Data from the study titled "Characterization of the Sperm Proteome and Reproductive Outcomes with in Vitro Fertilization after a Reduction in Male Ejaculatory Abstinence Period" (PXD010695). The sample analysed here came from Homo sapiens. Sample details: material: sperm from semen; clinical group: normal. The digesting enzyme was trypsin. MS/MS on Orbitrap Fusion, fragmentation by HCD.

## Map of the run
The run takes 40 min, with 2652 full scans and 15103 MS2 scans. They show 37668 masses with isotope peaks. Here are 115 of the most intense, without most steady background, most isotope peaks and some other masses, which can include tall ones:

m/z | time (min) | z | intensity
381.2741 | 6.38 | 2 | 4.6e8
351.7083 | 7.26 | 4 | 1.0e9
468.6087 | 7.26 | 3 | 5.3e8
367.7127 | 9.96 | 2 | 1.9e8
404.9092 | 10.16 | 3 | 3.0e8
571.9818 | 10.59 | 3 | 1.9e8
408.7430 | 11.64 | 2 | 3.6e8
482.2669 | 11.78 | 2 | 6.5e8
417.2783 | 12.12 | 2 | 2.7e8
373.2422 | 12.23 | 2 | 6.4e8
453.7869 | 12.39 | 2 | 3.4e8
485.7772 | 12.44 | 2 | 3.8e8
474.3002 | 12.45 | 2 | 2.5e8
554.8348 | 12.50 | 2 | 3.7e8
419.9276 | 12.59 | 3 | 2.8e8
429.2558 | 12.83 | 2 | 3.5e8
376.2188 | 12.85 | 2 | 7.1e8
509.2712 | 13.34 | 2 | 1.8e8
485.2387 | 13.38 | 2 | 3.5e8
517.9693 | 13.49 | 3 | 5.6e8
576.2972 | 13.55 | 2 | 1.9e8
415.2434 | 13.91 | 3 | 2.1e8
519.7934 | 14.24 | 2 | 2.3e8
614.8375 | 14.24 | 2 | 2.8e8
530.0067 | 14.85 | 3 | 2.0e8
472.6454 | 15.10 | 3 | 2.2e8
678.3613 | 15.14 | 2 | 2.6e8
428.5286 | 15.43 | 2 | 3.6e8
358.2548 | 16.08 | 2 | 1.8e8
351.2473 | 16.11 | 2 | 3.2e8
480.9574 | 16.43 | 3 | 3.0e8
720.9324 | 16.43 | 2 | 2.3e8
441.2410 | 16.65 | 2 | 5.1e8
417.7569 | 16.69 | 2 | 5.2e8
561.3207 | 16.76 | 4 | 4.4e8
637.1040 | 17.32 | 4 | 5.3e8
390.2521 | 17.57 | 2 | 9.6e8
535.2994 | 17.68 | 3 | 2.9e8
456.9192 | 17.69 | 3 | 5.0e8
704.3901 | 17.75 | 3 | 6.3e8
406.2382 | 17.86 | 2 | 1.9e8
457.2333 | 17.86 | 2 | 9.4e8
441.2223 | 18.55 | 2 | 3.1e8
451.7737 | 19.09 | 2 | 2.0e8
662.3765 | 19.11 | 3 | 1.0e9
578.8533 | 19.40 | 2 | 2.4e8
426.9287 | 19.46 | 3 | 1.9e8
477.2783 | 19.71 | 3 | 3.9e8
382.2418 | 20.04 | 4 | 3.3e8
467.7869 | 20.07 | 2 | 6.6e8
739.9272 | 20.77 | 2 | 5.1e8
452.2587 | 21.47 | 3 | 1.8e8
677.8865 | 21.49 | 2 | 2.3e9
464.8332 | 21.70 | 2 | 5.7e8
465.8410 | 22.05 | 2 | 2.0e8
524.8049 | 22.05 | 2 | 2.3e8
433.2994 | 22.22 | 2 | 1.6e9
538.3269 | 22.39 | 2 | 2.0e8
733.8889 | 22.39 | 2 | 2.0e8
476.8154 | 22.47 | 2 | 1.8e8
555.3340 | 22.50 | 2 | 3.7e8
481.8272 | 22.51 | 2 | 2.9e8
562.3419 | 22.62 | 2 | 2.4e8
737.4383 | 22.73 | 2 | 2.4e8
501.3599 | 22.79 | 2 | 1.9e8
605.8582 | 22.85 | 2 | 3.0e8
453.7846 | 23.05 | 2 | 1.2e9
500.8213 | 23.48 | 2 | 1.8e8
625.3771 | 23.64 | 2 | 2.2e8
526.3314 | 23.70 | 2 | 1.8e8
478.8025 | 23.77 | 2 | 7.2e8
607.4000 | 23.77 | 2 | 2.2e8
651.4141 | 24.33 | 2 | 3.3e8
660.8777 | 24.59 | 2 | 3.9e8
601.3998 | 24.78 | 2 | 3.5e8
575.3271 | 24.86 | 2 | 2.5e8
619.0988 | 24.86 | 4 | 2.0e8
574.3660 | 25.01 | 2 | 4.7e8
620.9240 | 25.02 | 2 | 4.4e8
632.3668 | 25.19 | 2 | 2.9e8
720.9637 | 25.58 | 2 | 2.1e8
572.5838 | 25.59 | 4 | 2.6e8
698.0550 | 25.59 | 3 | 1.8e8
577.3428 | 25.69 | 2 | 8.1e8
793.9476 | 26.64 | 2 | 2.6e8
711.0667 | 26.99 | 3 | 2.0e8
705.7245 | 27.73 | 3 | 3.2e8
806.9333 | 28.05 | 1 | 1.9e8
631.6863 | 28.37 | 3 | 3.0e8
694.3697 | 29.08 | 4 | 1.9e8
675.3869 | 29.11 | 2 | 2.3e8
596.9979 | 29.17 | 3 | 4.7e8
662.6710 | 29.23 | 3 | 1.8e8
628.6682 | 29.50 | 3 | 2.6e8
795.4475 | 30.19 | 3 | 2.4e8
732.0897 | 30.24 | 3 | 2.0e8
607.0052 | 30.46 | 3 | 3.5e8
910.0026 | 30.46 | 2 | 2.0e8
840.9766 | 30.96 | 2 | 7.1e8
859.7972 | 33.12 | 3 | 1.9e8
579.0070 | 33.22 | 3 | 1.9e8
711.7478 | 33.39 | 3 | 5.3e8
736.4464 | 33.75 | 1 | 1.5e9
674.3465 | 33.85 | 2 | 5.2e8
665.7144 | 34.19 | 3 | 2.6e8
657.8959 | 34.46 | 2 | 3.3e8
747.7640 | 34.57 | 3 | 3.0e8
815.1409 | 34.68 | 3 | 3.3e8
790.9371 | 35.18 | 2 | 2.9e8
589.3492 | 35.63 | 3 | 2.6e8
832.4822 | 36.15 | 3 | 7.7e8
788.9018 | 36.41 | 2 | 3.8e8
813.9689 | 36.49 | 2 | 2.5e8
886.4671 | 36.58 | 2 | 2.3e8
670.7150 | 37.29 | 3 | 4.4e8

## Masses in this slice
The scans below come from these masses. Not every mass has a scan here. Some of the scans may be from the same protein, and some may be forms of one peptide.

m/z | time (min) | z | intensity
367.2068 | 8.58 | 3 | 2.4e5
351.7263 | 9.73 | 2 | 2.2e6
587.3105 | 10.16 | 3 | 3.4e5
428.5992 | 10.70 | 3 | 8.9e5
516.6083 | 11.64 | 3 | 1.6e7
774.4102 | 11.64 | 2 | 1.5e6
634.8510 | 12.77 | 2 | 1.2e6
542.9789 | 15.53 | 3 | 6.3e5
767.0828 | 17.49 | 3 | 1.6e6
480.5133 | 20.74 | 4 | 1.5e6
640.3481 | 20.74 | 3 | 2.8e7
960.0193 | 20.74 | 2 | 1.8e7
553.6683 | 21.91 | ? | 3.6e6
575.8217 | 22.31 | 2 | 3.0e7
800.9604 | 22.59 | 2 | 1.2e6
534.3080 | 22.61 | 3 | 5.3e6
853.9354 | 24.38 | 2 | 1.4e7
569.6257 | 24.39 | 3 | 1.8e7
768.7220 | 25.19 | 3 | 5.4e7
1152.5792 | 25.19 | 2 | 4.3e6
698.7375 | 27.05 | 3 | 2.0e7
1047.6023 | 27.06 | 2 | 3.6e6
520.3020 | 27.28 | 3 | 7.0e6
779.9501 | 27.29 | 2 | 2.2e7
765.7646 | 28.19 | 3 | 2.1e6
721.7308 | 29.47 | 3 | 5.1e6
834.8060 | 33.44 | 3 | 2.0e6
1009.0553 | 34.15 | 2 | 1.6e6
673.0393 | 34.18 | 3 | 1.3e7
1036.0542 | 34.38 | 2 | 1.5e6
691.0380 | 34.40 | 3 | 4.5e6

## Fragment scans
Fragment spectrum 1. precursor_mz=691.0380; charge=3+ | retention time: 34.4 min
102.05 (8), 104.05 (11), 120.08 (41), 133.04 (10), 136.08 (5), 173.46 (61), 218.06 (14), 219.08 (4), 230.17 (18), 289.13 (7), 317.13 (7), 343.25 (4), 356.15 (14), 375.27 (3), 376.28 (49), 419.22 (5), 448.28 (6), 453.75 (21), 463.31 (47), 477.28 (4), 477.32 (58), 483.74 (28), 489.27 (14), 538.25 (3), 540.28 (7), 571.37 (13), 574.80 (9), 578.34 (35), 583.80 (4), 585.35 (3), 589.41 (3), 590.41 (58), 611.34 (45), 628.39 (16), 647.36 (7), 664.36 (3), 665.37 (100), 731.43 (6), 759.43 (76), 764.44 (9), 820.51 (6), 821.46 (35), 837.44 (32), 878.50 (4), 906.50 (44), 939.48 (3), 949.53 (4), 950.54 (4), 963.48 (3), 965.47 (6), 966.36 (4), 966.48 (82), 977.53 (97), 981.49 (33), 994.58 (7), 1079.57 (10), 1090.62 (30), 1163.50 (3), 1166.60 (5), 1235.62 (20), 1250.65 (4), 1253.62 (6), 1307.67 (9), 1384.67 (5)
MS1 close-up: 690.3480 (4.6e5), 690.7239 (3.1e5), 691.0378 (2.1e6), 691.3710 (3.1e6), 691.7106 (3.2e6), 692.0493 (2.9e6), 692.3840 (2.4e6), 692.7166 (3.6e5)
Top candidate: (tmt)-ILDGMFAIC(cam)GVSDSK(tmt)
Assignment confidence: 0.99
Source protein: Histidine--tRNA ligase, cytoplasmic (HARS1, P12081)
Peak annotations: {"M immonium": 104.05, "F immonium": 120.08, "C(cam) immonium": 133.04, "internal C(cam)G": 218.06, "intact tag": 230.17, "internal C(cam)GV": 317.13, "b1": 343.25, "y1": 376.28, "y2": 463.31, "b3": 571.37, "y9-NH3²⁺": 574.80, "y3": 578.34, "b4": 628.39, "y4-H2O": 647.36, "y4": 665.37, "a5": 731.43, "b5": 759.43, "y5": 764.44, "y6": 821.46, "a6": 878.50, "b6": 906.50, "y7-H2O": 963.48, "b7": 977.53, "y7": 981.49, "b8": 1090.62, "b9": 1250.65, "b10": 1307.67}
Likely co-fragmented peptide: (tmt)-AFYPEEISSMVLTK(tmt)/3 at m/z 691.72, with b2 448.28, y2 477.32, y3 590.41, b3 611.34, y5 820.51, b5 837.44, b6 966.48, y7 994.58, b7 1079.57, b8 1166.60, b9 1253.62, b10 1384.67

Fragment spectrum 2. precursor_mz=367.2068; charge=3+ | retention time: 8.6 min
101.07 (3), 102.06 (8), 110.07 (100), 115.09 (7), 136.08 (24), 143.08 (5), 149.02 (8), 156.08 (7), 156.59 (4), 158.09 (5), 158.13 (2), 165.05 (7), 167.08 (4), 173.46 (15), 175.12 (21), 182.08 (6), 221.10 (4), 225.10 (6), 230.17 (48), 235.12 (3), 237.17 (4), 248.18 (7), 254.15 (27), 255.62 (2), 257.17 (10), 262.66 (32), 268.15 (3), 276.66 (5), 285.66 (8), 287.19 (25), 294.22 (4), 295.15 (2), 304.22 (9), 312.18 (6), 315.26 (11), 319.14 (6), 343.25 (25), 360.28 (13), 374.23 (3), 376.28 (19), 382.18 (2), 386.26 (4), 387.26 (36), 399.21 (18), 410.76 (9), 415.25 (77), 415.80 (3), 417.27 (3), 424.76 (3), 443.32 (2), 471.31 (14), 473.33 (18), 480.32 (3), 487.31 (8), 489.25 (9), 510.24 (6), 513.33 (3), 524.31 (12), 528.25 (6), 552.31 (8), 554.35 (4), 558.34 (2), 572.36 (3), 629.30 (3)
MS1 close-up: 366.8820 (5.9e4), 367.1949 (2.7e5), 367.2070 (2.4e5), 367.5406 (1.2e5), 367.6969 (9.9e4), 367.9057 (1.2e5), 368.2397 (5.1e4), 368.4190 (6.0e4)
Top candidate: (tmt)-IQTESHR
Assignment confidence: 0.99
Source protein: LEM domain-containing protein 2 (LEMD2, Q8NC56)
Peak annotations: {"Q immonium": 101.07, "E immonium": 102.06, "H immonium": 110.07, "y2²⁺": 156.59, "y1-NH3": 158.09, "y1": 175.12, "intact tag": 230.17, "y4-H2O²⁺": 255.62, "y2-NH3": 295.15, "y2": 312.18, "a1": 315.26, "b1": 343.25, "y3-NH3": 382.18, "y3": 399.21, "a2": 443.32, "b2": 471.31, "y4-H2O": 510.24, "y4": 528.25, "b3-H2O": 554.35, "b3": 572.36, "y5": 629.30}

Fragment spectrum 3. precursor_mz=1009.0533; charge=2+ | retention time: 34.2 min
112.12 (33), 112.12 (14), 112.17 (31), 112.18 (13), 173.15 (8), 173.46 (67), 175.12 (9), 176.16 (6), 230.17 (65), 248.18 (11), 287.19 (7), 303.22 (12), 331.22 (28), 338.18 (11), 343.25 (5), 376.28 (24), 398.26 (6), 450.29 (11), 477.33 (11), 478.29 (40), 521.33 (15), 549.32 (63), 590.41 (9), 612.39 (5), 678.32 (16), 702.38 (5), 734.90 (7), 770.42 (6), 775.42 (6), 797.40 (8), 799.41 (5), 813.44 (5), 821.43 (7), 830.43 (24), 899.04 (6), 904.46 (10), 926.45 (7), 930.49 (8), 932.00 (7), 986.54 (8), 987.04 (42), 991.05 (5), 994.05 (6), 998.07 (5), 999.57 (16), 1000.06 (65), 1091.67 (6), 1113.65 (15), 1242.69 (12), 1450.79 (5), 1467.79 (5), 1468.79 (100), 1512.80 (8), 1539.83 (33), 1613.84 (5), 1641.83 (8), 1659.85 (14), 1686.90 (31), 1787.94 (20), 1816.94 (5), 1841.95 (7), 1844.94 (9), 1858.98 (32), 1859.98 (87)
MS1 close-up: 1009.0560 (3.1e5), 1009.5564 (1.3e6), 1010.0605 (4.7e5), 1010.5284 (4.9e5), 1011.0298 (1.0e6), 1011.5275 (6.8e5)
Top candidate: (tmt)-TFAPEEISAMVLTK(tmt) with a sodium ion in place of a proton (+21.982 Da); the site is not settled
Assignment confidence: 0.90
Source protein: Endoplasmic reticulum chaperone BiP (HSPA5, P11021)
Peak annotations: {"intact tag": 230.17, "a1": 303.22, "b1": 331.22, "y1": 376.28, "a2": 450.29, "y2": 477.33, "b2": 478.29, "a3": 521.33, "b3": 549.32, "y3": 590.41, "y11²⁺": 734.90, "y12²⁺": 770.42, "b5": 775.42, "b6": 926.45, "precursor-H2O²⁺": 1000.06, "y8": 1091.67, "y9": 1242.69, "y11-H2O": 1450.79, "y11": 1468.79, "y12": 1539.83, "a13": 1613.84, "b13": 1641.83, "y13": 1686.90}

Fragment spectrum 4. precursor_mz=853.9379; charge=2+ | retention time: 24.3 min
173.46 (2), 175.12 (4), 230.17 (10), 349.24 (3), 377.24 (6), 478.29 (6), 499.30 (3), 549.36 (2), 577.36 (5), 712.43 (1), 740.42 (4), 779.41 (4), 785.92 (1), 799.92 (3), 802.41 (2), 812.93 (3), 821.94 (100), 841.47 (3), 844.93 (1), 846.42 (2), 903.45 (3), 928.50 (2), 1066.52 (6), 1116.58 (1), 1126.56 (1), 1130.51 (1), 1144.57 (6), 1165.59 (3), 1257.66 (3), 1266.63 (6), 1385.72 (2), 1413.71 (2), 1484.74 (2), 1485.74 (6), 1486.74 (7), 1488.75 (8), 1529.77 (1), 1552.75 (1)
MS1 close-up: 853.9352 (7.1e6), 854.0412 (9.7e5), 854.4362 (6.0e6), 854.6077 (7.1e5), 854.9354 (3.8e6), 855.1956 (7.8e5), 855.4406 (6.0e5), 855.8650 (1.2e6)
Top candidate: (tmt)-FTVYTSSELQM(ox)R
Assignment confidence: 0.99
Source protein: Sperm acrosome membrane-associated protein 1 (SPACA1, Q9HBV2)
Peak annotations: {"y1": 175.12, "intact tag": 230.17, "a1": 349.24, "b1": 377.24, "b2": 478.29, "y4-CH4SO": 499.30, "a3": 549.36, "b3": 577.36, "a4": 712.43, "b4": 740.42, "y7-CH4SO": 802.41, "precursor-CH4SO²⁺": 821.94, "b5": 841.47, "precursor-H2O²⁺": 844.93, "y8-CH4SO": 903.45, "b6": 928.50, "y9-CH4SO": 1066.52, "a8": 1116.58, "b8-H2O": 1126.56, "y9": 1130.51, "b8": 1144.57, "y10-CH4SO": 1165.59, "b9": 1257.66, "y11-CH4SO": 1266.63, "b10": 1385.72}

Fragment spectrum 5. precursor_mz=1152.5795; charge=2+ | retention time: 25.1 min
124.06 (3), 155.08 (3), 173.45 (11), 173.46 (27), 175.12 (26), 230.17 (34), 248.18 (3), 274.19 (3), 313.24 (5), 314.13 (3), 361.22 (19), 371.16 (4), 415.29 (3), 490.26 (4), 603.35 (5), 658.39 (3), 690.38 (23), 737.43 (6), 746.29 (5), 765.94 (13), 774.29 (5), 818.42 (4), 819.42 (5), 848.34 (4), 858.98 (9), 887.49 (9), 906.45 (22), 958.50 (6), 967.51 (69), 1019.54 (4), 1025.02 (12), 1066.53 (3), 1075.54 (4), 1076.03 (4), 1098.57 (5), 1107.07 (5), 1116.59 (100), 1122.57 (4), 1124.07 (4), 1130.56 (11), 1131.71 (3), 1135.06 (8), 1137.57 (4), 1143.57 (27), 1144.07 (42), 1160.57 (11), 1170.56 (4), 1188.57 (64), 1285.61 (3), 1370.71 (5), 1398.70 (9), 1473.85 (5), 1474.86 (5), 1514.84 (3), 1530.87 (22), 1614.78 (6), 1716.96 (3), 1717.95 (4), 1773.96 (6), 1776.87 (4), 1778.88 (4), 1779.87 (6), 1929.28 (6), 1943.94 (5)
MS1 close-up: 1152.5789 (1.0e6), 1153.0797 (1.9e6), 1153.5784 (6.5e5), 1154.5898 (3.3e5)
Top candidate: GPTDC(cam)GWGK(tmt)PISESLESVR
Assignment confidence: 0.99
Source protein: Sperm acrosome membrane-associated protein 1 (SPACA1, Q9HBV2)
Peak annotations: {"b2": 155.08, "y1": 175.12, "intact tag": 230.17, "y2": 274.19, "internal PTD": 314.13, "y3": 361.22, "b4": 371.16, "internal GK(tmt)": 415.29, "y4": 490.26, "y5": 603.35, "internal GWGK(tmt)": 658.39, "y6": 690.38, "y11²⁺": 737.43, "a7": 746.29, "y12²⁺": 765.94, "b7": 774.29, "y7": 819.42, "y13²⁺": 858.98, "y14²⁺": 887.49, "y8": 906.45, "y15-H2O²⁺": 958.50, "y15²⁺": 967.51, "y9": 1019.54, "y16²⁺": 1025.02, "y17-H2O²⁺": 1066.53, "y17²⁺": 1075.54, "y10": 1116.59, "y18²⁺": 1124.07, "precursor-H2O²⁺": 1143.57, "precursor-NH3²⁺": 1144.07, "a9": 1160.57, "b9-H2O": 1170.56, "b9": 1188.57, "b10": 1285.61, "a11": 1370.71, "b11": 1398.70, "y11": 1473.85, "y11 isotope": 1474.86, "y12": 1530.87, "b13": 1614.78, "y13": 1716.96, "y13 isotope": 1717.95, "y14": 1773.96, "b16": 1943.94}

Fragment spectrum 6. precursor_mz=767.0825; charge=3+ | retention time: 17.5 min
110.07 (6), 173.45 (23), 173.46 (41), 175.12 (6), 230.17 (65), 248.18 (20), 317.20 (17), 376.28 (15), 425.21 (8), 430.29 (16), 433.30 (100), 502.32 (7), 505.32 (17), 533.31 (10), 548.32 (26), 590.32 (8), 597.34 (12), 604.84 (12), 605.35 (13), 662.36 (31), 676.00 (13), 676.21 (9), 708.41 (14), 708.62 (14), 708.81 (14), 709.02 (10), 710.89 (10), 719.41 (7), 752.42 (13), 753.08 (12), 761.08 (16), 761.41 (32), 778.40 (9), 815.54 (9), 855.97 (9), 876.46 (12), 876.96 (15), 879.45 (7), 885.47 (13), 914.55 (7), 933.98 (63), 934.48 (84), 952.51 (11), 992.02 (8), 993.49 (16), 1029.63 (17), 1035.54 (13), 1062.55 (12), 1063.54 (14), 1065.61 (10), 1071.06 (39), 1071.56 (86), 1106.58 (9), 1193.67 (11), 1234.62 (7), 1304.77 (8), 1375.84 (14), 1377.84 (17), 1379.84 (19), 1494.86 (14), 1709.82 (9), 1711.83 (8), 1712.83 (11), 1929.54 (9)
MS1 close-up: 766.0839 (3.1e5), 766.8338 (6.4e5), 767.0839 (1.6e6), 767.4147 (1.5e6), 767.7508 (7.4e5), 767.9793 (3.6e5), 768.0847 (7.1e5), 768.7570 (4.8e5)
Top candidate: (tmt)-SIC(cam)STTNIQC(cam)K(tmt)N(deam)GK(tmt)
Assignment confidence: 0.99
Source protein: Ribonuclease 4 (RNASE4, P34096)
Peak annotations: {"intact tag": 230.17, "b1": 317.20, "y1": 376.28, "b2": 430.29, "y2": 433.30, "y5²⁺": 533.31, "y3": 548.32, "b3": 590.32, "y6²⁺": 597.34, "y8²⁺": 710.89, "y9-H2O²⁺": 752.42, "precursor-H2O³⁺": 761.08, "precursor-NH3³⁺": 761.41, "b5": 778.40, "b11²⁺": 876.46, "b11²⁺ isotope": 876.96, "b6": 879.45, "b12²⁺": 933.98, "b12²⁺ isotope": 934.48, "y13²⁺": 992.02, "b7": 993.49, "y5": 1065.61, "b8": 1106.58, "y6": 1193.67, "b9": 1234.62}

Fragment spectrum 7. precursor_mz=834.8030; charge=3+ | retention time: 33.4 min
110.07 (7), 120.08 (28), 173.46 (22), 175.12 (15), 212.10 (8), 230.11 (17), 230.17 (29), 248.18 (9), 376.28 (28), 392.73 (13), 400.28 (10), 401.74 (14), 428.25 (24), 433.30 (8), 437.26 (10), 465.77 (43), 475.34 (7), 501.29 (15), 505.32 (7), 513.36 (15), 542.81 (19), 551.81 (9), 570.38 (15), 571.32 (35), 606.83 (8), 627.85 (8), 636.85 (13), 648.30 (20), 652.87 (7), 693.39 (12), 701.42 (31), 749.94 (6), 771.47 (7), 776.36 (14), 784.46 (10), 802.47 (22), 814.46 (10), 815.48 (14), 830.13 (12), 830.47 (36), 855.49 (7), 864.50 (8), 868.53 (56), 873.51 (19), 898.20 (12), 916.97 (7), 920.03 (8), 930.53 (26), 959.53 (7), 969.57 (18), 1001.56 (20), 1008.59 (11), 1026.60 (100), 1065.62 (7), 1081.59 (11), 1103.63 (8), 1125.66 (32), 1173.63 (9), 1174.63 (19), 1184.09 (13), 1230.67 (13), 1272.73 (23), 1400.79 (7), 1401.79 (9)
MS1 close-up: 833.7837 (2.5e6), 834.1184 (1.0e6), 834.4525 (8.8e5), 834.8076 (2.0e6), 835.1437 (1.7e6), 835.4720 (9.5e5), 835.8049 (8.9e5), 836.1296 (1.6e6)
Top candidate: (tmt)-AVIGMTAGATGAFVGTPAEVALIR
Assignment confidence: 0.99
Source protein: Mitochondrial 2-oxoglutarate/malate carrier protein (SLC25A11, Q02978)
Peak annotations: {"F immonium": 120.08, "y1": 175.12, "internal TAG-H2O": 212.10, "internal TAG": 230.11, "intact tag": 230.17, "b2": 400.28, "b3": 513.36, "b4": 570.38, "b5": 701.42, "y7": 771.47, "b6-H2O": 784.46, "b6": 802.47, "b7-H2O": 855.49, "y8": 868.53, "b7": 873.51, "b8": 930.53, "y9": 969.57, "b9": 1001.56, "y10-H2O": 1008.59, "y10": 1026.60, "y11": 1125.66, "b12": 1230.67, "y12": 1272.73, "y14": 1400.79, "y14 isotope": 1401.79}

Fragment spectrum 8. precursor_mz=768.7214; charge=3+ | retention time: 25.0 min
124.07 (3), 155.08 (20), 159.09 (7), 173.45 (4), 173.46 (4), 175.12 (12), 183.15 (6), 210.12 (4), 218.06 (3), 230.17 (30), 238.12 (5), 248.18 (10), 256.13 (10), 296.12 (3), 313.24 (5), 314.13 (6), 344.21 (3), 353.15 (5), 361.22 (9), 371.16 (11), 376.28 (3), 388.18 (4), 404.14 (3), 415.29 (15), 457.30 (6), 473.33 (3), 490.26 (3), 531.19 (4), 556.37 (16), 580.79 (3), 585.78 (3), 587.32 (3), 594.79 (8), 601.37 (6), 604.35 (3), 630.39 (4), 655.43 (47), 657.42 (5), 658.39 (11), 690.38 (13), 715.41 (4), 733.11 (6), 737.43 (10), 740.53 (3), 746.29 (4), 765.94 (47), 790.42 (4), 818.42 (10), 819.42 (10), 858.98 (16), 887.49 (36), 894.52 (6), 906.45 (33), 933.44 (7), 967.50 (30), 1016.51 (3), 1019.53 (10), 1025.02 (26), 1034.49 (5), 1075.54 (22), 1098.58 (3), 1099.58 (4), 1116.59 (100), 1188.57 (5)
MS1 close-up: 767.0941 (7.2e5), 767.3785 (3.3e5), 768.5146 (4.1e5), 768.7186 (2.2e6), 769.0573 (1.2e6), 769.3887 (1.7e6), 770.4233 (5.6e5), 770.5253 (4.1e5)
The same neutral mass as scan 5, at another charge and at about the same time. Shared peaks include scan 5's y10, y11²⁺, y12²⁺, y13²⁺, y14²⁺, y15²⁺, y16²⁺ and y17²⁺.
Top candidate: GPTDC(cam)GWGK(tmt)PISESLESVR
Assignment confidence: 0.99
Source protein: Sperm acrosome membrane-associated protein 1 (SPACA1, Q9HBV2)
Peak annotations: {"b2": 155.08, "W immonium": 159.09, "y1": 175.12, "internal C(cam)G": 218.06, "intact tag": 230.17, "b3-H2O": 238.12, "b3": 256.13, "internal PTD-H2O": 296.12, "internal PTD": 314.13, "b4-H2O": 353.15, "y3": 361.22, "b4": 371.16, "internal C(cam)GW": 404.14, "internal GK(tmt)": 415.29, "y4": 490.26, "b5": 531.19, "b9-H2O²⁺": 585.78, "b9²⁺": 594.79, "internal WGK(tmt)": 601.37, "internal K(tmt)PIS": 655.43, "internal GWGK(tmt)": 658.39, "y6": 690.38, "y11²⁺": 737.43, "y12²⁺": 765.94, "y7": 819.42, "y13²⁺": 858.98, "y14²⁺": 887.49, "y8": 906.45, "y15²⁺": 967.50, "y16-NH3²⁺": 1016.51, "y9": 1019.53, "y16²⁺": 1025.02, "y17²⁺": 1075.54, "y10-H2O": 1098.58, "y10": 1116.59, "b9": 1188.57}

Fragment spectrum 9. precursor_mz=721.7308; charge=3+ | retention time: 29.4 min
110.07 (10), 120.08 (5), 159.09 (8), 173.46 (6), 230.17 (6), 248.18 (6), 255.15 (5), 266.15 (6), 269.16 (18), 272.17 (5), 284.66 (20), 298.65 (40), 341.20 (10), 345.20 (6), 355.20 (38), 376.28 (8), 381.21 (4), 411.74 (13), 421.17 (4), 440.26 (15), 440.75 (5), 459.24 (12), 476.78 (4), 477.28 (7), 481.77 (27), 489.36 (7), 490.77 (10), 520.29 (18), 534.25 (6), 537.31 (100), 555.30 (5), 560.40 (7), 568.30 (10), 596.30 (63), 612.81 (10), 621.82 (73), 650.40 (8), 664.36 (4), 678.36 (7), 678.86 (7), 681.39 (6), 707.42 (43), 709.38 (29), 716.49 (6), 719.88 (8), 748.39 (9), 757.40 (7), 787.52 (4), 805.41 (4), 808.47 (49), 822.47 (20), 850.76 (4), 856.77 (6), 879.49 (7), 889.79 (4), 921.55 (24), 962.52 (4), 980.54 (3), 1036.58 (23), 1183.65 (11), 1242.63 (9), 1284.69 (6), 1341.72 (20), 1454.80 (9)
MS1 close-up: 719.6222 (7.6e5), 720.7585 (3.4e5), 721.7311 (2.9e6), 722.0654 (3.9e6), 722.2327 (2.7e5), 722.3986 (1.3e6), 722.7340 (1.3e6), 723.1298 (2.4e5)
Top candidate: (tmt)-DNHLLGTFDLTGIPPAPR
Assignment confidence: 0.99
Source protein: Endoplasmic reticulum chaperone BiP (HSPA5, P11021)
Peak annotations: {"H immonium": 110.07, "F immonium": 120.08, "intact tag": 230.17, "y2-NH3": 255.15, "internal PPA": 266.15, "y5²⁺": 269.16, "y2": 272.17, "b3²⁺": 298.65, "b1": 345.20, "b4²⁺": 355.20, "b5²⁺": 411.74, "internal GTFD": 421.17, "y4": 440.26, "b2": 459.24, "b7-H2O²⁺": 481.77, "b7²⁺": 490.77, "y5-NH3": 520.29, "y5": 537.31, "b8-H2O²⁺": 555.30, "a3": 568.30, "b3": 596.30, "b9-H2O²⁺": 612.81, "b9²⁺": 621.82, "y6": 650.40, "b10²⁺": 678.36, "b10²⁺ isotope": 678.86, "a4": 681.39, "y7": 707.42, "b4": 709.38, "b11-H2O²⁺": 719.88, "b12-H2O²⁺": 748.39, "b12²⁺": 757.40, "y8": 808.47, "b5": 822.47, "b6": 879.49, "y9": 921.55, "b7-H2O": 962.52, "b7": 980.54, "y10": 1036.58, "y11": 1183.65, "b9": 1242.63, "y12": 1284.69, "y13": 1341.72, "y14": 1454.80}

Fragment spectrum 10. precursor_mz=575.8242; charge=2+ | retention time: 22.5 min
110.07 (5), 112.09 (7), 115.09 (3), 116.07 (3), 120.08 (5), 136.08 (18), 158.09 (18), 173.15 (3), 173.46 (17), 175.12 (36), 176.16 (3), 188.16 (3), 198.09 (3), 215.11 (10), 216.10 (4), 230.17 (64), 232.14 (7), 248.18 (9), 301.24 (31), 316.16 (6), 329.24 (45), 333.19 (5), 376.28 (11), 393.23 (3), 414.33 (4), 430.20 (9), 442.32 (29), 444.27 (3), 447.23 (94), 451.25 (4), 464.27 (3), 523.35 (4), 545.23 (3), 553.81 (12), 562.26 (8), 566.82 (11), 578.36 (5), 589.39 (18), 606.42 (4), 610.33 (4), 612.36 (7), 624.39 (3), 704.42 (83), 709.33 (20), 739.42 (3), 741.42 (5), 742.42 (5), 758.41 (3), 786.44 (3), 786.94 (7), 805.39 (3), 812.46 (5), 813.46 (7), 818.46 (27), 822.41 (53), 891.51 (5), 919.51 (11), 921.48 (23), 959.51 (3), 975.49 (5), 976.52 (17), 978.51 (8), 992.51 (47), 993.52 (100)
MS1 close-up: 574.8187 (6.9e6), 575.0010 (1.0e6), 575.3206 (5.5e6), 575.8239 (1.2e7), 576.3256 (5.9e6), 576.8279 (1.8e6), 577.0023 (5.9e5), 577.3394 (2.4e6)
Top candidate: (tmt)-VLFDNTGR
Assignment confidence: 0.99
Source protein: AP-1 complex subunit mu-1 (AP1M1, Q9BXS5)
Peak annotations: {"R-NH3 immonium": 112.09, "F immonium": 120.08, "y1-NH3": 158.09, "y1": 175.12, "internal NT-H2O": 198.09, "y2-NH3": 215.11, "internal NT": 216.10, "intact tag": 230.17, "y2": 232.14, "a1": 301.24, "y3-NH3": 316.16, "b1": 329.24, "y3": 333.19, "a2": 414.33, "y4-NH3": 430.20, "b2": 442.32, "y4": 447.23, "y5-NH3": 545.23, "y5": 562.26, "precursor-H2O²⁺": 566.82, "b3": 589.39, "b4": 704.42, "y6": 709.33, "y7-NH3": 805.39, "b5": 818.46, "y7": 822.41, "a6": 891.51, "b6": 919.51, "b7-NH3": 959.51, "b7": 976.52}

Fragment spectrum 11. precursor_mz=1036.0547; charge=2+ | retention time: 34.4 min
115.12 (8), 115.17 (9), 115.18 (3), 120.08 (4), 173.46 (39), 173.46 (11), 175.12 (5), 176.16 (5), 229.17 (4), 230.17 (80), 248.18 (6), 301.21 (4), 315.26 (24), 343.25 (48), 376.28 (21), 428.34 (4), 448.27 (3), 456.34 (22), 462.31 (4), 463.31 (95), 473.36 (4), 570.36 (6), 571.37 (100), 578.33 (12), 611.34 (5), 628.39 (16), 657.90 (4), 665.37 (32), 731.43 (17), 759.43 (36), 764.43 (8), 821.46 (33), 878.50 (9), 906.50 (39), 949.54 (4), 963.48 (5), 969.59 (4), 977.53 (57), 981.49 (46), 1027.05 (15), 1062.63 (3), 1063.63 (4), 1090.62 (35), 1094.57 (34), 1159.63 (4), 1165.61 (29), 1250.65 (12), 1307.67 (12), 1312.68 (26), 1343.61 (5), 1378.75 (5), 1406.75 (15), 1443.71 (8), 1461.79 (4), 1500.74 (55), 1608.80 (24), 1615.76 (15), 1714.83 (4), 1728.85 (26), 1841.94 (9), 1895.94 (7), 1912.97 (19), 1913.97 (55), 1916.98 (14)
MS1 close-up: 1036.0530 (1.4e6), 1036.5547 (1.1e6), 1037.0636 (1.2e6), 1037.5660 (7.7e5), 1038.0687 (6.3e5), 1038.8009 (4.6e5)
Same neutral mass as scan 1, in a different charge state and at about the same time. Recurring here: scan 1's b10, y1, y2, y3, y4, y5, y6 and y7.
Top candidate: (tmt)-ILDGMFAIC(cam)GVSDSK(tmt)
Assignment confidence: 0.99
Source protein: Histidine--tRNA ligase, cytoplasmic (HARS1, P12081)
Peak annotations: {"F immonium": 120.08, "intact tag": 230.17, "a1": 315.26, "b1": 343.25, "y1": 376.28, "a2": 428.34, "b2": 456.34, "y2": 463.31, "b3": 571.37, "y3": 578.33, "b4": 628.39, "y4": 665.37, "a5": 731.43, "b5": 759.43, "y5": 764.43, "y6": 821.46, "a6": 878.50, "b6": 906.50, "a7": 949.54, "y7-H2O": 963.48, "b7": 977.53, "y7": 981.49, "precursor-H2O²⁺": 1027.05, "a8": 1062.63, "a8 isotope": 1063.63, "b8": 1090.62, "y8": 1094.57, "y9": 1165.61, "b9": 1250.65, "b10": 1307.67, "y10": 1312.68, "a11": 1378.75, "b11": 1406.75, "y11": 1443.71, "y12": 1500.74, "b13": 1608.80, "y13": 1615.76, "y14": 1728.85}

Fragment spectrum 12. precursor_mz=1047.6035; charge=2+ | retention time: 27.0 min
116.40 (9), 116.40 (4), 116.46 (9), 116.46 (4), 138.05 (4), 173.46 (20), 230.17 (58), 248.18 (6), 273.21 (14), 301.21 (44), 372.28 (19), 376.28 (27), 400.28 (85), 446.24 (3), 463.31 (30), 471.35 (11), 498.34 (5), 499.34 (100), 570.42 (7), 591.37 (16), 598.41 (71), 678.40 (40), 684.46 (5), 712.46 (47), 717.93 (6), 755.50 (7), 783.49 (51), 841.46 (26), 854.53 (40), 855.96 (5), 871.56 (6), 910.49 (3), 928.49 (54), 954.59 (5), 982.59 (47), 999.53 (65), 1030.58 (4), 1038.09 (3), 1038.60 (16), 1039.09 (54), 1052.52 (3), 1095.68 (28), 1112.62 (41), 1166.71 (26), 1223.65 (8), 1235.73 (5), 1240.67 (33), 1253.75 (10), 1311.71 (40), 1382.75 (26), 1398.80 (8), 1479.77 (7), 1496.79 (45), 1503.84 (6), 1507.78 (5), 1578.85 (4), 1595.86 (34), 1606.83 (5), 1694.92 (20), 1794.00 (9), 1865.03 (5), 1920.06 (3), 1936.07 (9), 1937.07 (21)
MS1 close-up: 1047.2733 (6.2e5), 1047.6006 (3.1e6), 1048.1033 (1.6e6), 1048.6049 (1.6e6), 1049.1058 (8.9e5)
Top candidate: (tmt)-AVVVNAAQLASYSQSK(tmt)
Assignment confidence: 0.99
Source protein: Mitochondrial 2-oxoglutarate/malate carrier protein (SLC25A11, Q02978)
Peak annotations: {"intact tag": 230.17, "a1": 273.21, "b1": 301.21, "a2": 372.28, "y1": 376.28, "b2": 400.28, "y2": 463.31, "a3": 471.35, "b3": 499.34, "a4": 570.42, "y3": 591.37, "b4": 598.41, "y4": 678.40, "a5": 684.46, "b5": 712.46, "a6": 755.50, "b6": 783.49, "y5": 841.46, "b7": 854.53, "y6-H2O": 910.49, "y6": 928.49, "a8": 954.59, "b8": 982.59, "y7": 999.53, "precursor-H2O²⁺": 1038.60, "precursor-NH3²⁺": 1039.09, "b9": 1095.68, "y8": 1112.62, "b10": 1166.71, "y9-NH3": 1223.65, "b11-H2O": 1235.73, "y9": 1240.67, "b11": 1253.75, "y10": 1311.71, "y11": 1382.75, "b12-H2O": 1398.80, "y12-NH3": 1479.77, "y12": 1496.79, "b13": 1503.84, "y13-NH3": 1578.85, "y13": 1595.86, "y14": 1694.92, "y15": 1794.00}

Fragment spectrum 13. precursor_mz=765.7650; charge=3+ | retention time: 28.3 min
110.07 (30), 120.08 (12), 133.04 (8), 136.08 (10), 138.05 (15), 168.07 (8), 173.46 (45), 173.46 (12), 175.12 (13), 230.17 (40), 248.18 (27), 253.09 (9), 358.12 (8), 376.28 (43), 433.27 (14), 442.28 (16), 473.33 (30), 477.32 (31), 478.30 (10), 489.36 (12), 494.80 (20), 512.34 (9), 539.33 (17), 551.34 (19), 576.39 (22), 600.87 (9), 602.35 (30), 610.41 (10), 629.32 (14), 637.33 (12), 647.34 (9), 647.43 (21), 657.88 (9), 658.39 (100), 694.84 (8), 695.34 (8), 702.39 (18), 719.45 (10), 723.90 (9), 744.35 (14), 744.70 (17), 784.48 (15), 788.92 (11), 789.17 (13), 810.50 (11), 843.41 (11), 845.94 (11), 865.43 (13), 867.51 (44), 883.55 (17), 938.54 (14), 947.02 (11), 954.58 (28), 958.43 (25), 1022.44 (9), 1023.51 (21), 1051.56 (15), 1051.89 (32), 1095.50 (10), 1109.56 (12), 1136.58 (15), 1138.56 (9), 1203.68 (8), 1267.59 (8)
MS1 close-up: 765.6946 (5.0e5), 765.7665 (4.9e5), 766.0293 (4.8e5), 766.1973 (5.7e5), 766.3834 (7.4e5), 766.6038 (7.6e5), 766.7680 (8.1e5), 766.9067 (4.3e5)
Top candidate: (tmt)-LPAVSSVAC(cam)GASVGYAVTK(tmt)
Assignment confidence: 0.99
Source protein: Regulator of chromosome condensation (RCC1, P18754)
Peak annotations: {"C(cam) immonium": 133.04, "Y immonium": 136.08, "intact tag": 230.17, "y1": 376.28, "y2": 477.32, "y3": 576.39, "b4": 610.41, "y4": 647.43, "b6": 784.48, "y5": 810.50, "y6": 867.51, "b7": 883.55, "b8": 954.58}

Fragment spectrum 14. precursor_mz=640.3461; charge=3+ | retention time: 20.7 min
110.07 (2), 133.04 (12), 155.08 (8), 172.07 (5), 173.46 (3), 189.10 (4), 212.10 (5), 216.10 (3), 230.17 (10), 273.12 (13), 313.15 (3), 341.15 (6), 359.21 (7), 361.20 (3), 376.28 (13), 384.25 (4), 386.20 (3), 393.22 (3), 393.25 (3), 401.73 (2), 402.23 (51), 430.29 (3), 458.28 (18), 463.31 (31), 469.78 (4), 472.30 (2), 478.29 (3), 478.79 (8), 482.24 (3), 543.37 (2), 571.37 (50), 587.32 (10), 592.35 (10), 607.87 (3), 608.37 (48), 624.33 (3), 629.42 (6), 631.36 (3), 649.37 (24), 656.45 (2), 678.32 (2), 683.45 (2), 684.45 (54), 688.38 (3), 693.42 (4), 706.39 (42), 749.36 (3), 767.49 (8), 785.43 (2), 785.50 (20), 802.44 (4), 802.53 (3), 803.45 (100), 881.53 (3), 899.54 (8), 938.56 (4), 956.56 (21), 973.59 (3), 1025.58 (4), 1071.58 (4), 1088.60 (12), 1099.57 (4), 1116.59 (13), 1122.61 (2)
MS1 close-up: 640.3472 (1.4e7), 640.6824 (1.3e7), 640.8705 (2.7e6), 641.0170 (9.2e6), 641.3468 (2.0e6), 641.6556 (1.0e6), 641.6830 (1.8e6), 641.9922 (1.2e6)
Top candidate: (tmt)-EVILTNGC(cam)PGGESK(tmt)
Assignment confidence: 0.99
Source protein: Sperm acrosome membrane-associated protein 1 (SPACA1, Q9HBV2)
Peak annotations: {"C(cam) immonium": 133.04, "internal PG": 155.08, "internal NG": 172.07, "internal PGG": 212.10, "internal TN": 216.10, "intact tag": 230.17, "internal TNG": 273.12, "internal PGGE": 341.15, "b1": 359.21, "y1": 376.28, "internal LTNG": 386.20, "y6-H2O²⁺": 393.22, "y6²⁺": 402.23, "a2": 430.29, "b2": 458.28, "y2": 463.31, "y7²⁺": 482.24, "a3": 543.37, "b3": 571.37, "y3": 592.35, "y4-H2O": 631.36, "y4": 649.37, "a4": 656.45, "b4": 684.45, "y5-H2O": 688.38, "y5": 706.39, "b5-H2O": 767.49, "y6-H2O": 785.43, "b5": 785.50, "y6": 803.45, "b6-H2O": 881.53, "b6": 899.54, "b7-H2O": 938.56, "b7": 956.56, "a8": 1088.60, "b8-NH3": 1099.57, "b8": 1116.59}

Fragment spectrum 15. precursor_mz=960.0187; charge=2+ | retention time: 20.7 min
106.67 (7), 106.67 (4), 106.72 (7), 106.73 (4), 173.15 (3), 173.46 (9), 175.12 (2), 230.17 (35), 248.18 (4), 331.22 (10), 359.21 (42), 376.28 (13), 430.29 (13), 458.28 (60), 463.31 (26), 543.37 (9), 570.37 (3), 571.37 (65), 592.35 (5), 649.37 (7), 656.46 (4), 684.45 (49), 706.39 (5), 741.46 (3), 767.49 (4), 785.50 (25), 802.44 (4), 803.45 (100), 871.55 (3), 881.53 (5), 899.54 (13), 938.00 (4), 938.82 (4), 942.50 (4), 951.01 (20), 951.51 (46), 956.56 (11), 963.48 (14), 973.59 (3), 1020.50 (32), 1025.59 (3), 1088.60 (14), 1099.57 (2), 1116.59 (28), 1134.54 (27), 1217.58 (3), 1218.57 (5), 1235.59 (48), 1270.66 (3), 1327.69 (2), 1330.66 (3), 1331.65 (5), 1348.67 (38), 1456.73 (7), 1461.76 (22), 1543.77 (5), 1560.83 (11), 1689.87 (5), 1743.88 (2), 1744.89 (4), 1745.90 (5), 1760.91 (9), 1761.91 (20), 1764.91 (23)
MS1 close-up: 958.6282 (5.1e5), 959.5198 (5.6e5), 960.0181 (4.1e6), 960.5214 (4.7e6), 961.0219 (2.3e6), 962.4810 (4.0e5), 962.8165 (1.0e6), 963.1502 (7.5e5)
Same neutral mass as scan 14, at another charge and at about the same time. Shared peaks include that scan's b7, b8, y1, y2, y3, y4, y5 and y6.
Top candidate: (tmt)-EVILTNGC(cam)PGGESK(tmt)
Assignment confidence: 0.99
Source protein: Sperm acrosome membrane-associated protein 1 (SPACA1, Q9HBV2)
Peak annotations: {"intact tag": 230.17, "a1": 331.22, "b1": 359.21, "y1": 376.28, "a2": 430.29, "b2": 458.28, "y2": 463.31, "a3": 543.37, "b3": 571.37, "y3": 592.35, "y4": 649.37, "a4": 656.46, "b4": 684.45, "y5": 706.39, "b5-H2O": 767.49, "b5": 785.50, "y6": 803.45, "a6": 871.55, "b6-H2O": 881.53, "b6": 899.54, "precursor-H2O²⁺": 951.01, "precursor-NH3²⁺": 951.51, "b7": 956.56, "y7": 963.48, "y8": 1020.50, "a8": 1088.60, "b8-NH3": 1099.57, "b8": 1116.59, "y9": 1134.54, "y10-H2O": 1217.58, "y10-NH3": 1218.57, "y10": 1235.59, "b10": 1270.66, "b11": 1327.69, "y11-H2O": 1330.66, "y11-NH3": 1331.65, "y11": 1348.67, "b12": 1456.73, "y12": 1461.76, "b13": 1543.77, "y13": 1560.83}

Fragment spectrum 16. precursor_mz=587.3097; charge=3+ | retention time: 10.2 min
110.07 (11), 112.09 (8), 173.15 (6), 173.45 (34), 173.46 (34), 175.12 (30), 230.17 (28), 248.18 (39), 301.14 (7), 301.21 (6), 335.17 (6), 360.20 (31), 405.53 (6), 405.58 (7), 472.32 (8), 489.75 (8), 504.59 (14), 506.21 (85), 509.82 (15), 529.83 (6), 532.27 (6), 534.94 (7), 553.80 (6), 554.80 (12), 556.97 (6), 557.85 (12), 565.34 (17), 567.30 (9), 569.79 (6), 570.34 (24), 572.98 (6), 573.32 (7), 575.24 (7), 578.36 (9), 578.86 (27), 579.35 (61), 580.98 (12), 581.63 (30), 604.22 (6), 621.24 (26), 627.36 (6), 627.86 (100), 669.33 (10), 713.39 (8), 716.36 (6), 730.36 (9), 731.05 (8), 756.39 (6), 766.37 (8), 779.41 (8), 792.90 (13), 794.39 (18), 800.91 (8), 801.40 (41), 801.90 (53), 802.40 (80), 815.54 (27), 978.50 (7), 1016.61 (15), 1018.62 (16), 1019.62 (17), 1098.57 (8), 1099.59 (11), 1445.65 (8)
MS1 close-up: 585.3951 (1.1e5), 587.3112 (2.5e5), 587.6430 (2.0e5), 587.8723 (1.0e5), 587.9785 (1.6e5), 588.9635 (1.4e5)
Top candidate: (tmt)-AAC(cam)HLK(tmt)DGNC(cam)R
Assignment confidence: 0.99
Source protein: Mitochondrial import receptor subunit TOM34 (TOMM34, Q15785)
Peak annotations: {"H immonium": 110.07, "R-NH3 immonium": 112.09, "y1": 175.12, "intact tag": 230.17, "b1": 301.21, "b4²⁺": 335.17, "y6²⁺": 489.75, "y4": 506.21, "b3": 532.27, "b6²⁺": 570.34, "precursor-NH3³⁺": 581.63, "y5-NH3": 604.22, "y5": 621.24, "b7²⁺": 627.86, "b4": 669.33, "b9²⁺": 713.39, "y10²⁺": 730.36, "y6": 978.50}

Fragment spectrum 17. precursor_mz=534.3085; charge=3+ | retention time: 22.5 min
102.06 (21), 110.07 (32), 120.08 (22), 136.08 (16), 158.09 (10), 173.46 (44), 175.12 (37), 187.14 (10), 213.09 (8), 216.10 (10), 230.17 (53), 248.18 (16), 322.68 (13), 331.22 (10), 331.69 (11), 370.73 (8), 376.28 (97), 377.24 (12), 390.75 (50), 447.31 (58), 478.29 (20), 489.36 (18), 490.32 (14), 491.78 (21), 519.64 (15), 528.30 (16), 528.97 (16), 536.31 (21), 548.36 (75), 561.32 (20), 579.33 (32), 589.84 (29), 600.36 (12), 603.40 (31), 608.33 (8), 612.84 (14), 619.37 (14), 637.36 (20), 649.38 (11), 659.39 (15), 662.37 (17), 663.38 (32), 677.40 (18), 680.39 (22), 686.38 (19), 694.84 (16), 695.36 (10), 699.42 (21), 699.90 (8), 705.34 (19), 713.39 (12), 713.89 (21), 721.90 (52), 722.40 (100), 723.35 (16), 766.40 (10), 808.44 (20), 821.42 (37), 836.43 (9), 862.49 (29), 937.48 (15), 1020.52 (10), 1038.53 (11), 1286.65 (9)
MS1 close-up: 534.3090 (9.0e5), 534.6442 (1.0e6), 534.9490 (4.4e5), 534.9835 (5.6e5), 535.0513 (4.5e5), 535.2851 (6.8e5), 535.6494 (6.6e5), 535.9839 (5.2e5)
Top candidate: (tmt)-FIESDK(tmt)FTR
Assignment confidence: 0.99
Source protein: Beta-adrenergic receptor kinase 1 (GRK2, P25098)
Peak annotations: {"E immonium": 102.06, "F immonium": 120.08, "y1-NH3": 158.09, "y1": 175.12, "intact tag": 230.17, "b1": 377.24, "y4²⁺": 390.75, "b2": 490.32, "y6²⁺": 491.78, "precursor-H2O³⁺": 528.30, "b6²⁺": 589.84, "y8²⁺": 612.84, "b3": 619.37, "b7²⁺": 663.38, "b5": 821.42}
Likely co-fragmented peptide: (tmt)-SDGFSIETC(cam)K(tmt)/3 at m/z 534.61, with y1 376.28, y2 536.31, y3 637.36, b5 723.35, y4 766.40, b6 836.43

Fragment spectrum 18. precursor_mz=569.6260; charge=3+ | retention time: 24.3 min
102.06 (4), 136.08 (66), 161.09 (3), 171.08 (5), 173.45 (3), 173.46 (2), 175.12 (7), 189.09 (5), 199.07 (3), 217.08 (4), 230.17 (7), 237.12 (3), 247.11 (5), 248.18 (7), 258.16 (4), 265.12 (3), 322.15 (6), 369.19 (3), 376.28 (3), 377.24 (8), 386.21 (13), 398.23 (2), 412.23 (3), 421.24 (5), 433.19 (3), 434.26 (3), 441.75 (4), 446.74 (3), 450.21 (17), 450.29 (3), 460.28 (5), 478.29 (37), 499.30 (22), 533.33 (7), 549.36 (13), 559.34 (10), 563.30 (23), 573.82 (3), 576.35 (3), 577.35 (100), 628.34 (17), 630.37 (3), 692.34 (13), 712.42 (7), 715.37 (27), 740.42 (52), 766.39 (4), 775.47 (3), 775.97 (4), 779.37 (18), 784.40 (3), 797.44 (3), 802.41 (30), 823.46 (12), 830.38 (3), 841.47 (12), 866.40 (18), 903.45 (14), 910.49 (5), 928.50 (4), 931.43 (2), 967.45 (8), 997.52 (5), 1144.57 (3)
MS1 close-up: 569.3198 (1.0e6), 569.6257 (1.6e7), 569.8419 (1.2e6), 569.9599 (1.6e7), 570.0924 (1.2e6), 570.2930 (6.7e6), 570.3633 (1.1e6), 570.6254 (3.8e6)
Same neutral mass as scan 4, at another charge and at about the same time. Recurring here: that scan's b1, b2, b3, b4, b5, b6, b8 and y1.
Top candidate: (tmt)-FTVYTSSELQM(ox)R
Assignment confidence: 0.99
Source protein: Sperm acrosome membrane-associated protein 1 (SPACA1, Q9HBV2)
Peak annotations: {"E immonium": 102.06, "Y immonium": 136.08, "internal TS-CO": 161.09, "internal TS-H2O": 171.08, "y1": 175.12, "internal TS": 189.09, "internal SE-H2O": 199.07, "internal SE": 217.08, "intact tag": 230.17, "internal YT-CO": 237.12, "internal YT-H2O": 247.11, "y2-CH4SO": 258.16, "internal YT": 265.12, "y2": 322.15, "b1": 377.24, "y3-CH4SO": 386.21, "y3-NH3": 433.19, "y3": 450.21, "a2": 450.29, "b2-H2O": 460.28, "b2": 478.29, "y4-CH4SO": 499.30, "a3": 549.36, "b3-H2O": 559.34, "y4": 563.30, "b3": 577.35, "y5-CH4SO": 628.34, "y5": 692.34, "a4": 712.42, "y6-CH4SO": 715.37, "b4": 740.42, "y6": 779.37, "y7-CH4SO": 802.41, "b5-H2O": 823.46, "b5": 841.47, "y7": 866.40, "y8-CH4SO": 903.45, "b6-H2O": 910.49, "b6": 928.50, "y8": 967.45, "b7-H2O": 997.52, "b8": 1144.57}

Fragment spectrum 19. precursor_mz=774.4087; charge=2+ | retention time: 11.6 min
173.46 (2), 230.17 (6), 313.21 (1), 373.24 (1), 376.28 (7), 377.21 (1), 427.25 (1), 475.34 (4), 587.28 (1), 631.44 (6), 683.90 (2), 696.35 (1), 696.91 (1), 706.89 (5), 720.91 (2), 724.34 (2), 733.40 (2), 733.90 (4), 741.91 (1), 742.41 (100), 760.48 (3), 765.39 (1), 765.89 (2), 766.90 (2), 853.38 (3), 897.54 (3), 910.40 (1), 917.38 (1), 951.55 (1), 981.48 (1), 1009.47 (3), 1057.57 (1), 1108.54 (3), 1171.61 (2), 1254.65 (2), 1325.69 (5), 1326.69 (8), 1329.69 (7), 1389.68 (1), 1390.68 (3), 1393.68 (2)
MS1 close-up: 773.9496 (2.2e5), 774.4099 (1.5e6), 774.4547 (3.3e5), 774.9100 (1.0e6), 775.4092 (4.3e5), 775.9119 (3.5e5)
Top candidate: (tmt)-M(ox)NC(cam)HEGVVK(tmt)
Assignment confidence: 0.90
Source protein: Ribonuclease 4 (RNASE4, P34096)
Peak annotations: {"intact tag": 230.17, "y1": 376.28, "b1": 377.21, "b2-CH4SO": 427.25, "y2": 475.34, "b3-CH4SO": 587.28, "y4": 631.44, "b4-CH4SO": 724.34, "precursor-CH4SO²⁺": 742.41, "y5": 760.48, "precursor-NH3²⁺": 765.89, "b5-CH4SO": 853.38, "y6": 897.54, "b6-CH4SO": 910.40, "b5": 917.38, "b7-CH4SO": 1009.47, "y7": 1057.57, "b8-CH4SO": 1108.54, "y8": 1171.61}

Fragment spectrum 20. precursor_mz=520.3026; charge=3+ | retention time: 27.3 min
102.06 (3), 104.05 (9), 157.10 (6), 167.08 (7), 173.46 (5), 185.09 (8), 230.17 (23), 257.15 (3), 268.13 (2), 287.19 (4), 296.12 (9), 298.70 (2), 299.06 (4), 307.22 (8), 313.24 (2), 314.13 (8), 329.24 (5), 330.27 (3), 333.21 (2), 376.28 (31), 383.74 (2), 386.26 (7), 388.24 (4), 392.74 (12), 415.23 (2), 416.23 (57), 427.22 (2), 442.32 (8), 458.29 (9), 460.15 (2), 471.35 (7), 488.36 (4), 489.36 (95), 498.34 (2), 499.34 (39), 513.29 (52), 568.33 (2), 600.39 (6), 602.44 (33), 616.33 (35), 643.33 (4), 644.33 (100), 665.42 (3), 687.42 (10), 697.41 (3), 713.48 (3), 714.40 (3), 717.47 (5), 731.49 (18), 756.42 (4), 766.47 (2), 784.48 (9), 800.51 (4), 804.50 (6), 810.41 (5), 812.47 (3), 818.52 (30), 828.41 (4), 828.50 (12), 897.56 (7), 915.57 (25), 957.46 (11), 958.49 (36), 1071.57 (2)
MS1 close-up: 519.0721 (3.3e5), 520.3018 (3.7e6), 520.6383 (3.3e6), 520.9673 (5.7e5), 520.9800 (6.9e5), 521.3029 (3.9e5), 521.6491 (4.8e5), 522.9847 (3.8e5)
Top candidate: (tmt)-GEPMPSELK(tmt)L
Assignment confidence: 0.99
Source protein: Glyoxylate reductase/hydroxypyruvate reductase (GRHPR, Q9UBQ7)
Peak annotations: {"E immonium": 102.06, "M immonium": 104.05, "internal PS-CO": 157.10, "internal PS-H2O": 167.08, "internal PS": 185.09, "intact tag": 230.17, "b1": 287.19, "internal PSE-H2O": 296.12, "internal PSE": 314.13, "a2": 388.24, "b2": 416.23, "internal PSEL": 427.22, "y6²⁺": 458.29, "y2-H2O": 471.35, "y2": 489.36, "b3": 513.29, "internal ELK(tmt)": 600.39, "y3": 602.44, "a4": 616.33, "b4": 644.33, "internal SELK(tmt)": 687.42, "y4-H2O": 713.48, "b9²⁺": 714.40, "y4": 731.49, "internal PSELK(tmt)": 784.48, "y5-H2O": 800.51, "b6-H2O": 810.41, "y5": 818.52, "b6": 828.41, "y6-H2O": 897.56, "y6": 915.57, "b7": 957.46}

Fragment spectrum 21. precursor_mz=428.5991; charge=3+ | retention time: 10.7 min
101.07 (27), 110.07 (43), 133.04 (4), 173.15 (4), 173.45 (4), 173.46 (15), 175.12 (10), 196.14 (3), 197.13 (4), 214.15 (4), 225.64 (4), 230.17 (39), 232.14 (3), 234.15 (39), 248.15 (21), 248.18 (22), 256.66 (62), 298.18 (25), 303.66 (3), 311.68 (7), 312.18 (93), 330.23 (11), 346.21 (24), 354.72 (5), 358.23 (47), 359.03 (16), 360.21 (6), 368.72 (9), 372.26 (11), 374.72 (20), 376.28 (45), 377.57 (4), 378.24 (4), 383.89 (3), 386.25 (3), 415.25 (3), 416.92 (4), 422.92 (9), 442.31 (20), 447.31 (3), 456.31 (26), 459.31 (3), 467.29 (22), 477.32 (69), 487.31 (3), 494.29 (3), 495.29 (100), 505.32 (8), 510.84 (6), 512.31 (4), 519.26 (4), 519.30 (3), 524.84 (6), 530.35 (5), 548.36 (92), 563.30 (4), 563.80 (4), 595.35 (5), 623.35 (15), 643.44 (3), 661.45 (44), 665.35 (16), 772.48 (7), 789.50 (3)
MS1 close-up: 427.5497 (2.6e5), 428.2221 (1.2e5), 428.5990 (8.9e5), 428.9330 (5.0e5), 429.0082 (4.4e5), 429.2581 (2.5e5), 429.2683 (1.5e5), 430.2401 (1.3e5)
Top candidate: (tmt)-QHQLATK(tmt)
Assignment confidence: 0.99
Source protein: Ubiquitin carboxyl-terminal hydrolase 11 (USP11, P51784)
Peak annotations: {"Q immonium": 101.07, "H immonium": 110.07, "intact tag": 230.17, "b2²⁺": 248.15, "b3-NH3²⁺": 303.66, "b3²⁺": 312.18, "a1": 330.23, "b1": 358.23, "b4-NH3²⁺": 360.21, "b4²⁺": 368.72, "y1": 376.28, "y5-H2O²⁺": 386.25, "precursor-NH3³⁺": 422.92, "y2-H2O": 459.31, "a2": 467.29, "y2": 477.32, "b2": 495.29, "y3-H2O": 530.35, "y3": 548.36, "a3": 595.35, "b3": 623.35, "y4-H2O": 643.44, "y4": 661.45, "y5-NH3": 772.48, "y5": 789.50}

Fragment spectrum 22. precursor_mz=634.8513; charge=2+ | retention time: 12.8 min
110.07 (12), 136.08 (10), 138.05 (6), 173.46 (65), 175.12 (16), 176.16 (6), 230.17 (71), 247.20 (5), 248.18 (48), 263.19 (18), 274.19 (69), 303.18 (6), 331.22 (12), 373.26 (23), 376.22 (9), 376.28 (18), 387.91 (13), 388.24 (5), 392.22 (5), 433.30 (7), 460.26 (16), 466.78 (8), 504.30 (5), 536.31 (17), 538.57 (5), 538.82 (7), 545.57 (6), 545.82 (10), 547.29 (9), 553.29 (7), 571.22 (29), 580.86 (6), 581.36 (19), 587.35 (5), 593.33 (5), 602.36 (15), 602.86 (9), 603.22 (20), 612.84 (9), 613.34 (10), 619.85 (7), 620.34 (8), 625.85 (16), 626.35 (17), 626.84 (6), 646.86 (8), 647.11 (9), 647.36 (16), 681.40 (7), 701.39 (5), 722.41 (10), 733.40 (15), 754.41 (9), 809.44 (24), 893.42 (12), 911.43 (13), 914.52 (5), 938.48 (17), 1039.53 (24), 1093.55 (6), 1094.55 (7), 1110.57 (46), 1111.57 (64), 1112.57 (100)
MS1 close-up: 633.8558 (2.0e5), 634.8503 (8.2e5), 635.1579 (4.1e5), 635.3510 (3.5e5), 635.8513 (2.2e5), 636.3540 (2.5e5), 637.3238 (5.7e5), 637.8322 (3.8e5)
Top candidate: (tmt)-TESSVC(cam)K(tmt)
Assignment confidence: 0.95
Source protein: Serine/threonine-protein kinase 31 (STK31, Q9BXU1)
Peak annotations: {"intact tag": 230.17, "b1": 331.22, "y1": 376.28, "b2": 460.26, "y2": 536.31, "b3": 547.29, "precursor-H2O²⁺": 625.85, "precursor-H2O²⁺ isotope": 626.35, "y4": 722.41, "b5": 733.40, "y5": 809.44, "b6": 893.42, "y6": 938.48}

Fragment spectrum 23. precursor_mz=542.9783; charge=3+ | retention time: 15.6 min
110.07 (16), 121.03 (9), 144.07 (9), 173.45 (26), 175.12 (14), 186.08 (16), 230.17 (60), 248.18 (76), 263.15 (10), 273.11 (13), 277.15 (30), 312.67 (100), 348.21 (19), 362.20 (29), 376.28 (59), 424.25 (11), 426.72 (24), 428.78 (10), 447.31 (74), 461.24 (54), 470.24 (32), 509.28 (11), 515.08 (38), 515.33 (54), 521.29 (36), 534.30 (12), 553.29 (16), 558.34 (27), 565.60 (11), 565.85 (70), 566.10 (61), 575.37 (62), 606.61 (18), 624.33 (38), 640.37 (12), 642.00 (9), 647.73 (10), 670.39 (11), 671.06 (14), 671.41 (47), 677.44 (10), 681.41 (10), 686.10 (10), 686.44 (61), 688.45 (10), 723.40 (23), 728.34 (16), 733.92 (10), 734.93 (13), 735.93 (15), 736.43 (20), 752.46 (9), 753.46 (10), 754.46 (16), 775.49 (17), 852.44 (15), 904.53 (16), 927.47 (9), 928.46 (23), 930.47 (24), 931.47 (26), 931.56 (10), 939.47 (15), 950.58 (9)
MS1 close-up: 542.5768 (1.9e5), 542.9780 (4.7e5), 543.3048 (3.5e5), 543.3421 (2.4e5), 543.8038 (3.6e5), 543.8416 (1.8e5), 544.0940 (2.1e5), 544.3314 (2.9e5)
Top candidate: (tmt)-GHEAVESLQAK(tmt)
Assignment confidence: 0.99
Source protein: Bridge-like lipid transfer protein family member 3A (BLTP3A, Q6BDS2)
Peak annotations: {"H immonium": 110.07, "intact tag": 230.17, "b3²⁺": 277.15, "b4²⁺": 312.67, "b5²⁺": 362.20, "y1": 376.28, "b2": 424.25, "b6²⁺": 426.72, "y2": 447.31, "b7-H2O²⁺": 461.24, "b7²⁺": 470.24, "b3": 553.29, "y3-NH3": 558.34, "y3": 575.37, "b4": 624.33, "y4": 688.45, "b5": 723.40, "y5": 775.49, "b6": 852.44, "y6": 904.53, "b7": 939.47}

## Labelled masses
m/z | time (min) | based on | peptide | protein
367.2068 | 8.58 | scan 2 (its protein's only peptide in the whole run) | (tmt)-IQTESHR | LEMD2 (rests on one peptide)
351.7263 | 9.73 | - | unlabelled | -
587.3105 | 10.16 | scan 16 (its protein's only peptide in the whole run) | (tmt)-AAC(cam)HLK(tmt)DGNC(cam)R | TOMM34 (rests on one peptide)
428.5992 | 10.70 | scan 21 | (tmt)-QHQLATK(tmt) | USP11
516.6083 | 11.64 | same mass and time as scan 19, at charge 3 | (tmt)-M(ox)NC(cam)HEGVVK(tmt) | RNASE4
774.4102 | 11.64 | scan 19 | (tmt)-M(ox)NC(cam)HEGVVK(tmt) | RNASE4
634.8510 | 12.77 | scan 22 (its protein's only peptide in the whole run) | (tmt)-TESSVC(cam)K(tmt) | STK31 (rests on one peptide)
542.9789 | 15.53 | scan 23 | (tmt)-GHEAVESLQAK(tmt) | BLTP3A
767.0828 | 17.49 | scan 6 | (tmt)-SIC(cam)STTNIQC(cam)K(tmt)N(deam)GK(tmt) | RNASE4
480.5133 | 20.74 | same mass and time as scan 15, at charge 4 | (tmt)-EVILTNGC(cam)PGGESK(tmt) | SPACA1
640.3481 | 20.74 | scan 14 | (tmt)-EVILTNGC(cam)PGGESK(tmt) | SPACA1
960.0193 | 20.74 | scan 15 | (tmt)-EVILTNGC(cam)PGGESK(tmt) | SPACA1
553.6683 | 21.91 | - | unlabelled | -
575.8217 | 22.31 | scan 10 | (tmt)-VLFDNTGR | AP1M1
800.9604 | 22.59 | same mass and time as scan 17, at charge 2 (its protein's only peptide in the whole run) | (tmt)-FIESDK(tmt)FTR | GRK2 (rests on one peptide)
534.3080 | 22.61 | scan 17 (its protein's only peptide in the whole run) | (tmt)-FIESDK(tmt)FTR | GRK2 (rests on one peptide)
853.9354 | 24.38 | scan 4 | (tmt)-FTVYTSSELQM(ox)R | SPACA1
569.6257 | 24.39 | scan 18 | (tmt)-FTVYTSSELQM(ox)R | SPACA1
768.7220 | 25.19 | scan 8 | GPTDC(cam)GWGK(tmt)PISESLESVR | SPACA1
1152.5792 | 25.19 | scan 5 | GPTDC(cam)GWGK(tmt)PISESLESVR | SPACA1
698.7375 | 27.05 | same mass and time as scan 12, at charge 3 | (tmt)-AVVVNAAQLASYSQSK(tmt) | SLC25A11
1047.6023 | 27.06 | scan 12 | (tmt)-AVVVNAAQLASYSQSK(tmt) | SLC25A11
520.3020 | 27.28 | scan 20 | (tmt)-GEPMPSELK(tmt)L | GRHPR
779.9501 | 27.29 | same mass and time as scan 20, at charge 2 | (tmt)-GEPMPSELK(tmt)L | GRHPR
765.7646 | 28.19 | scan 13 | (tmt)-LPAVSSVAC(cam)GASVGYAVTK(tmt) | RCC1
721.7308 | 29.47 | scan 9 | (tmt)-DNHLLGTFDLTGIPPAPR | HSPA5
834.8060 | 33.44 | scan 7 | (tmt)-AVIGMTAGATGAFVGTPAEVALIR | SLC25A11
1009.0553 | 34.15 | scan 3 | (tmt)-TFAPEEISAMVLTK(tmt) and a sodium ion in place of a proton (+21.982 Da), position not fixed by the fragments | HSPA5
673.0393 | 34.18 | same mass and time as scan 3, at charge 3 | (tmt)-TFAPEEISAMVLTK(tmt), carrying a sodium ion in place of a proton (+21.982 Da) at an undetermined site | HSPA5
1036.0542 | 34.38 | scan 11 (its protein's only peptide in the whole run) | (tmt)-ILDGMFAIC(cam)GVSDSK(tmt) | HARS1 (rests on one peptide)
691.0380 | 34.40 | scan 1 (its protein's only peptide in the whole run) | (tmt)-ILDGMFAIC(cam)GVSDSK(tmt) | HARS1 (rests on one peptide)

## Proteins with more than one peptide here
- Scans 3 and 9: 2 peptides of Endoplasmic reticulum chaperone BiP (HSPA5, P11021). These scans cover residues 139-152 and 475-492 of its 654 residues.
- Scans 4, 5, 8, 14, 15 and 18: 3 peptides of Sperm acrosome membrane-associated protein 1 (SPACA1, Q9HBV2). These scans cover residues 94-107, 117-135 and 197-208 of its 294 residues.
- Scans 6 and 19: 2 peptides of Ribonuclease 4 (RNASE4, P34096). These scans cover residues 83-105 of its 147 residues.
- Scans 7 and 12: 2 peptides of Mitochondrial 2-oxoglutarate/malate carrier protein (SLC25A11, Q02978). These scans cover residues 123-146 and 191-206 of its 314 residues.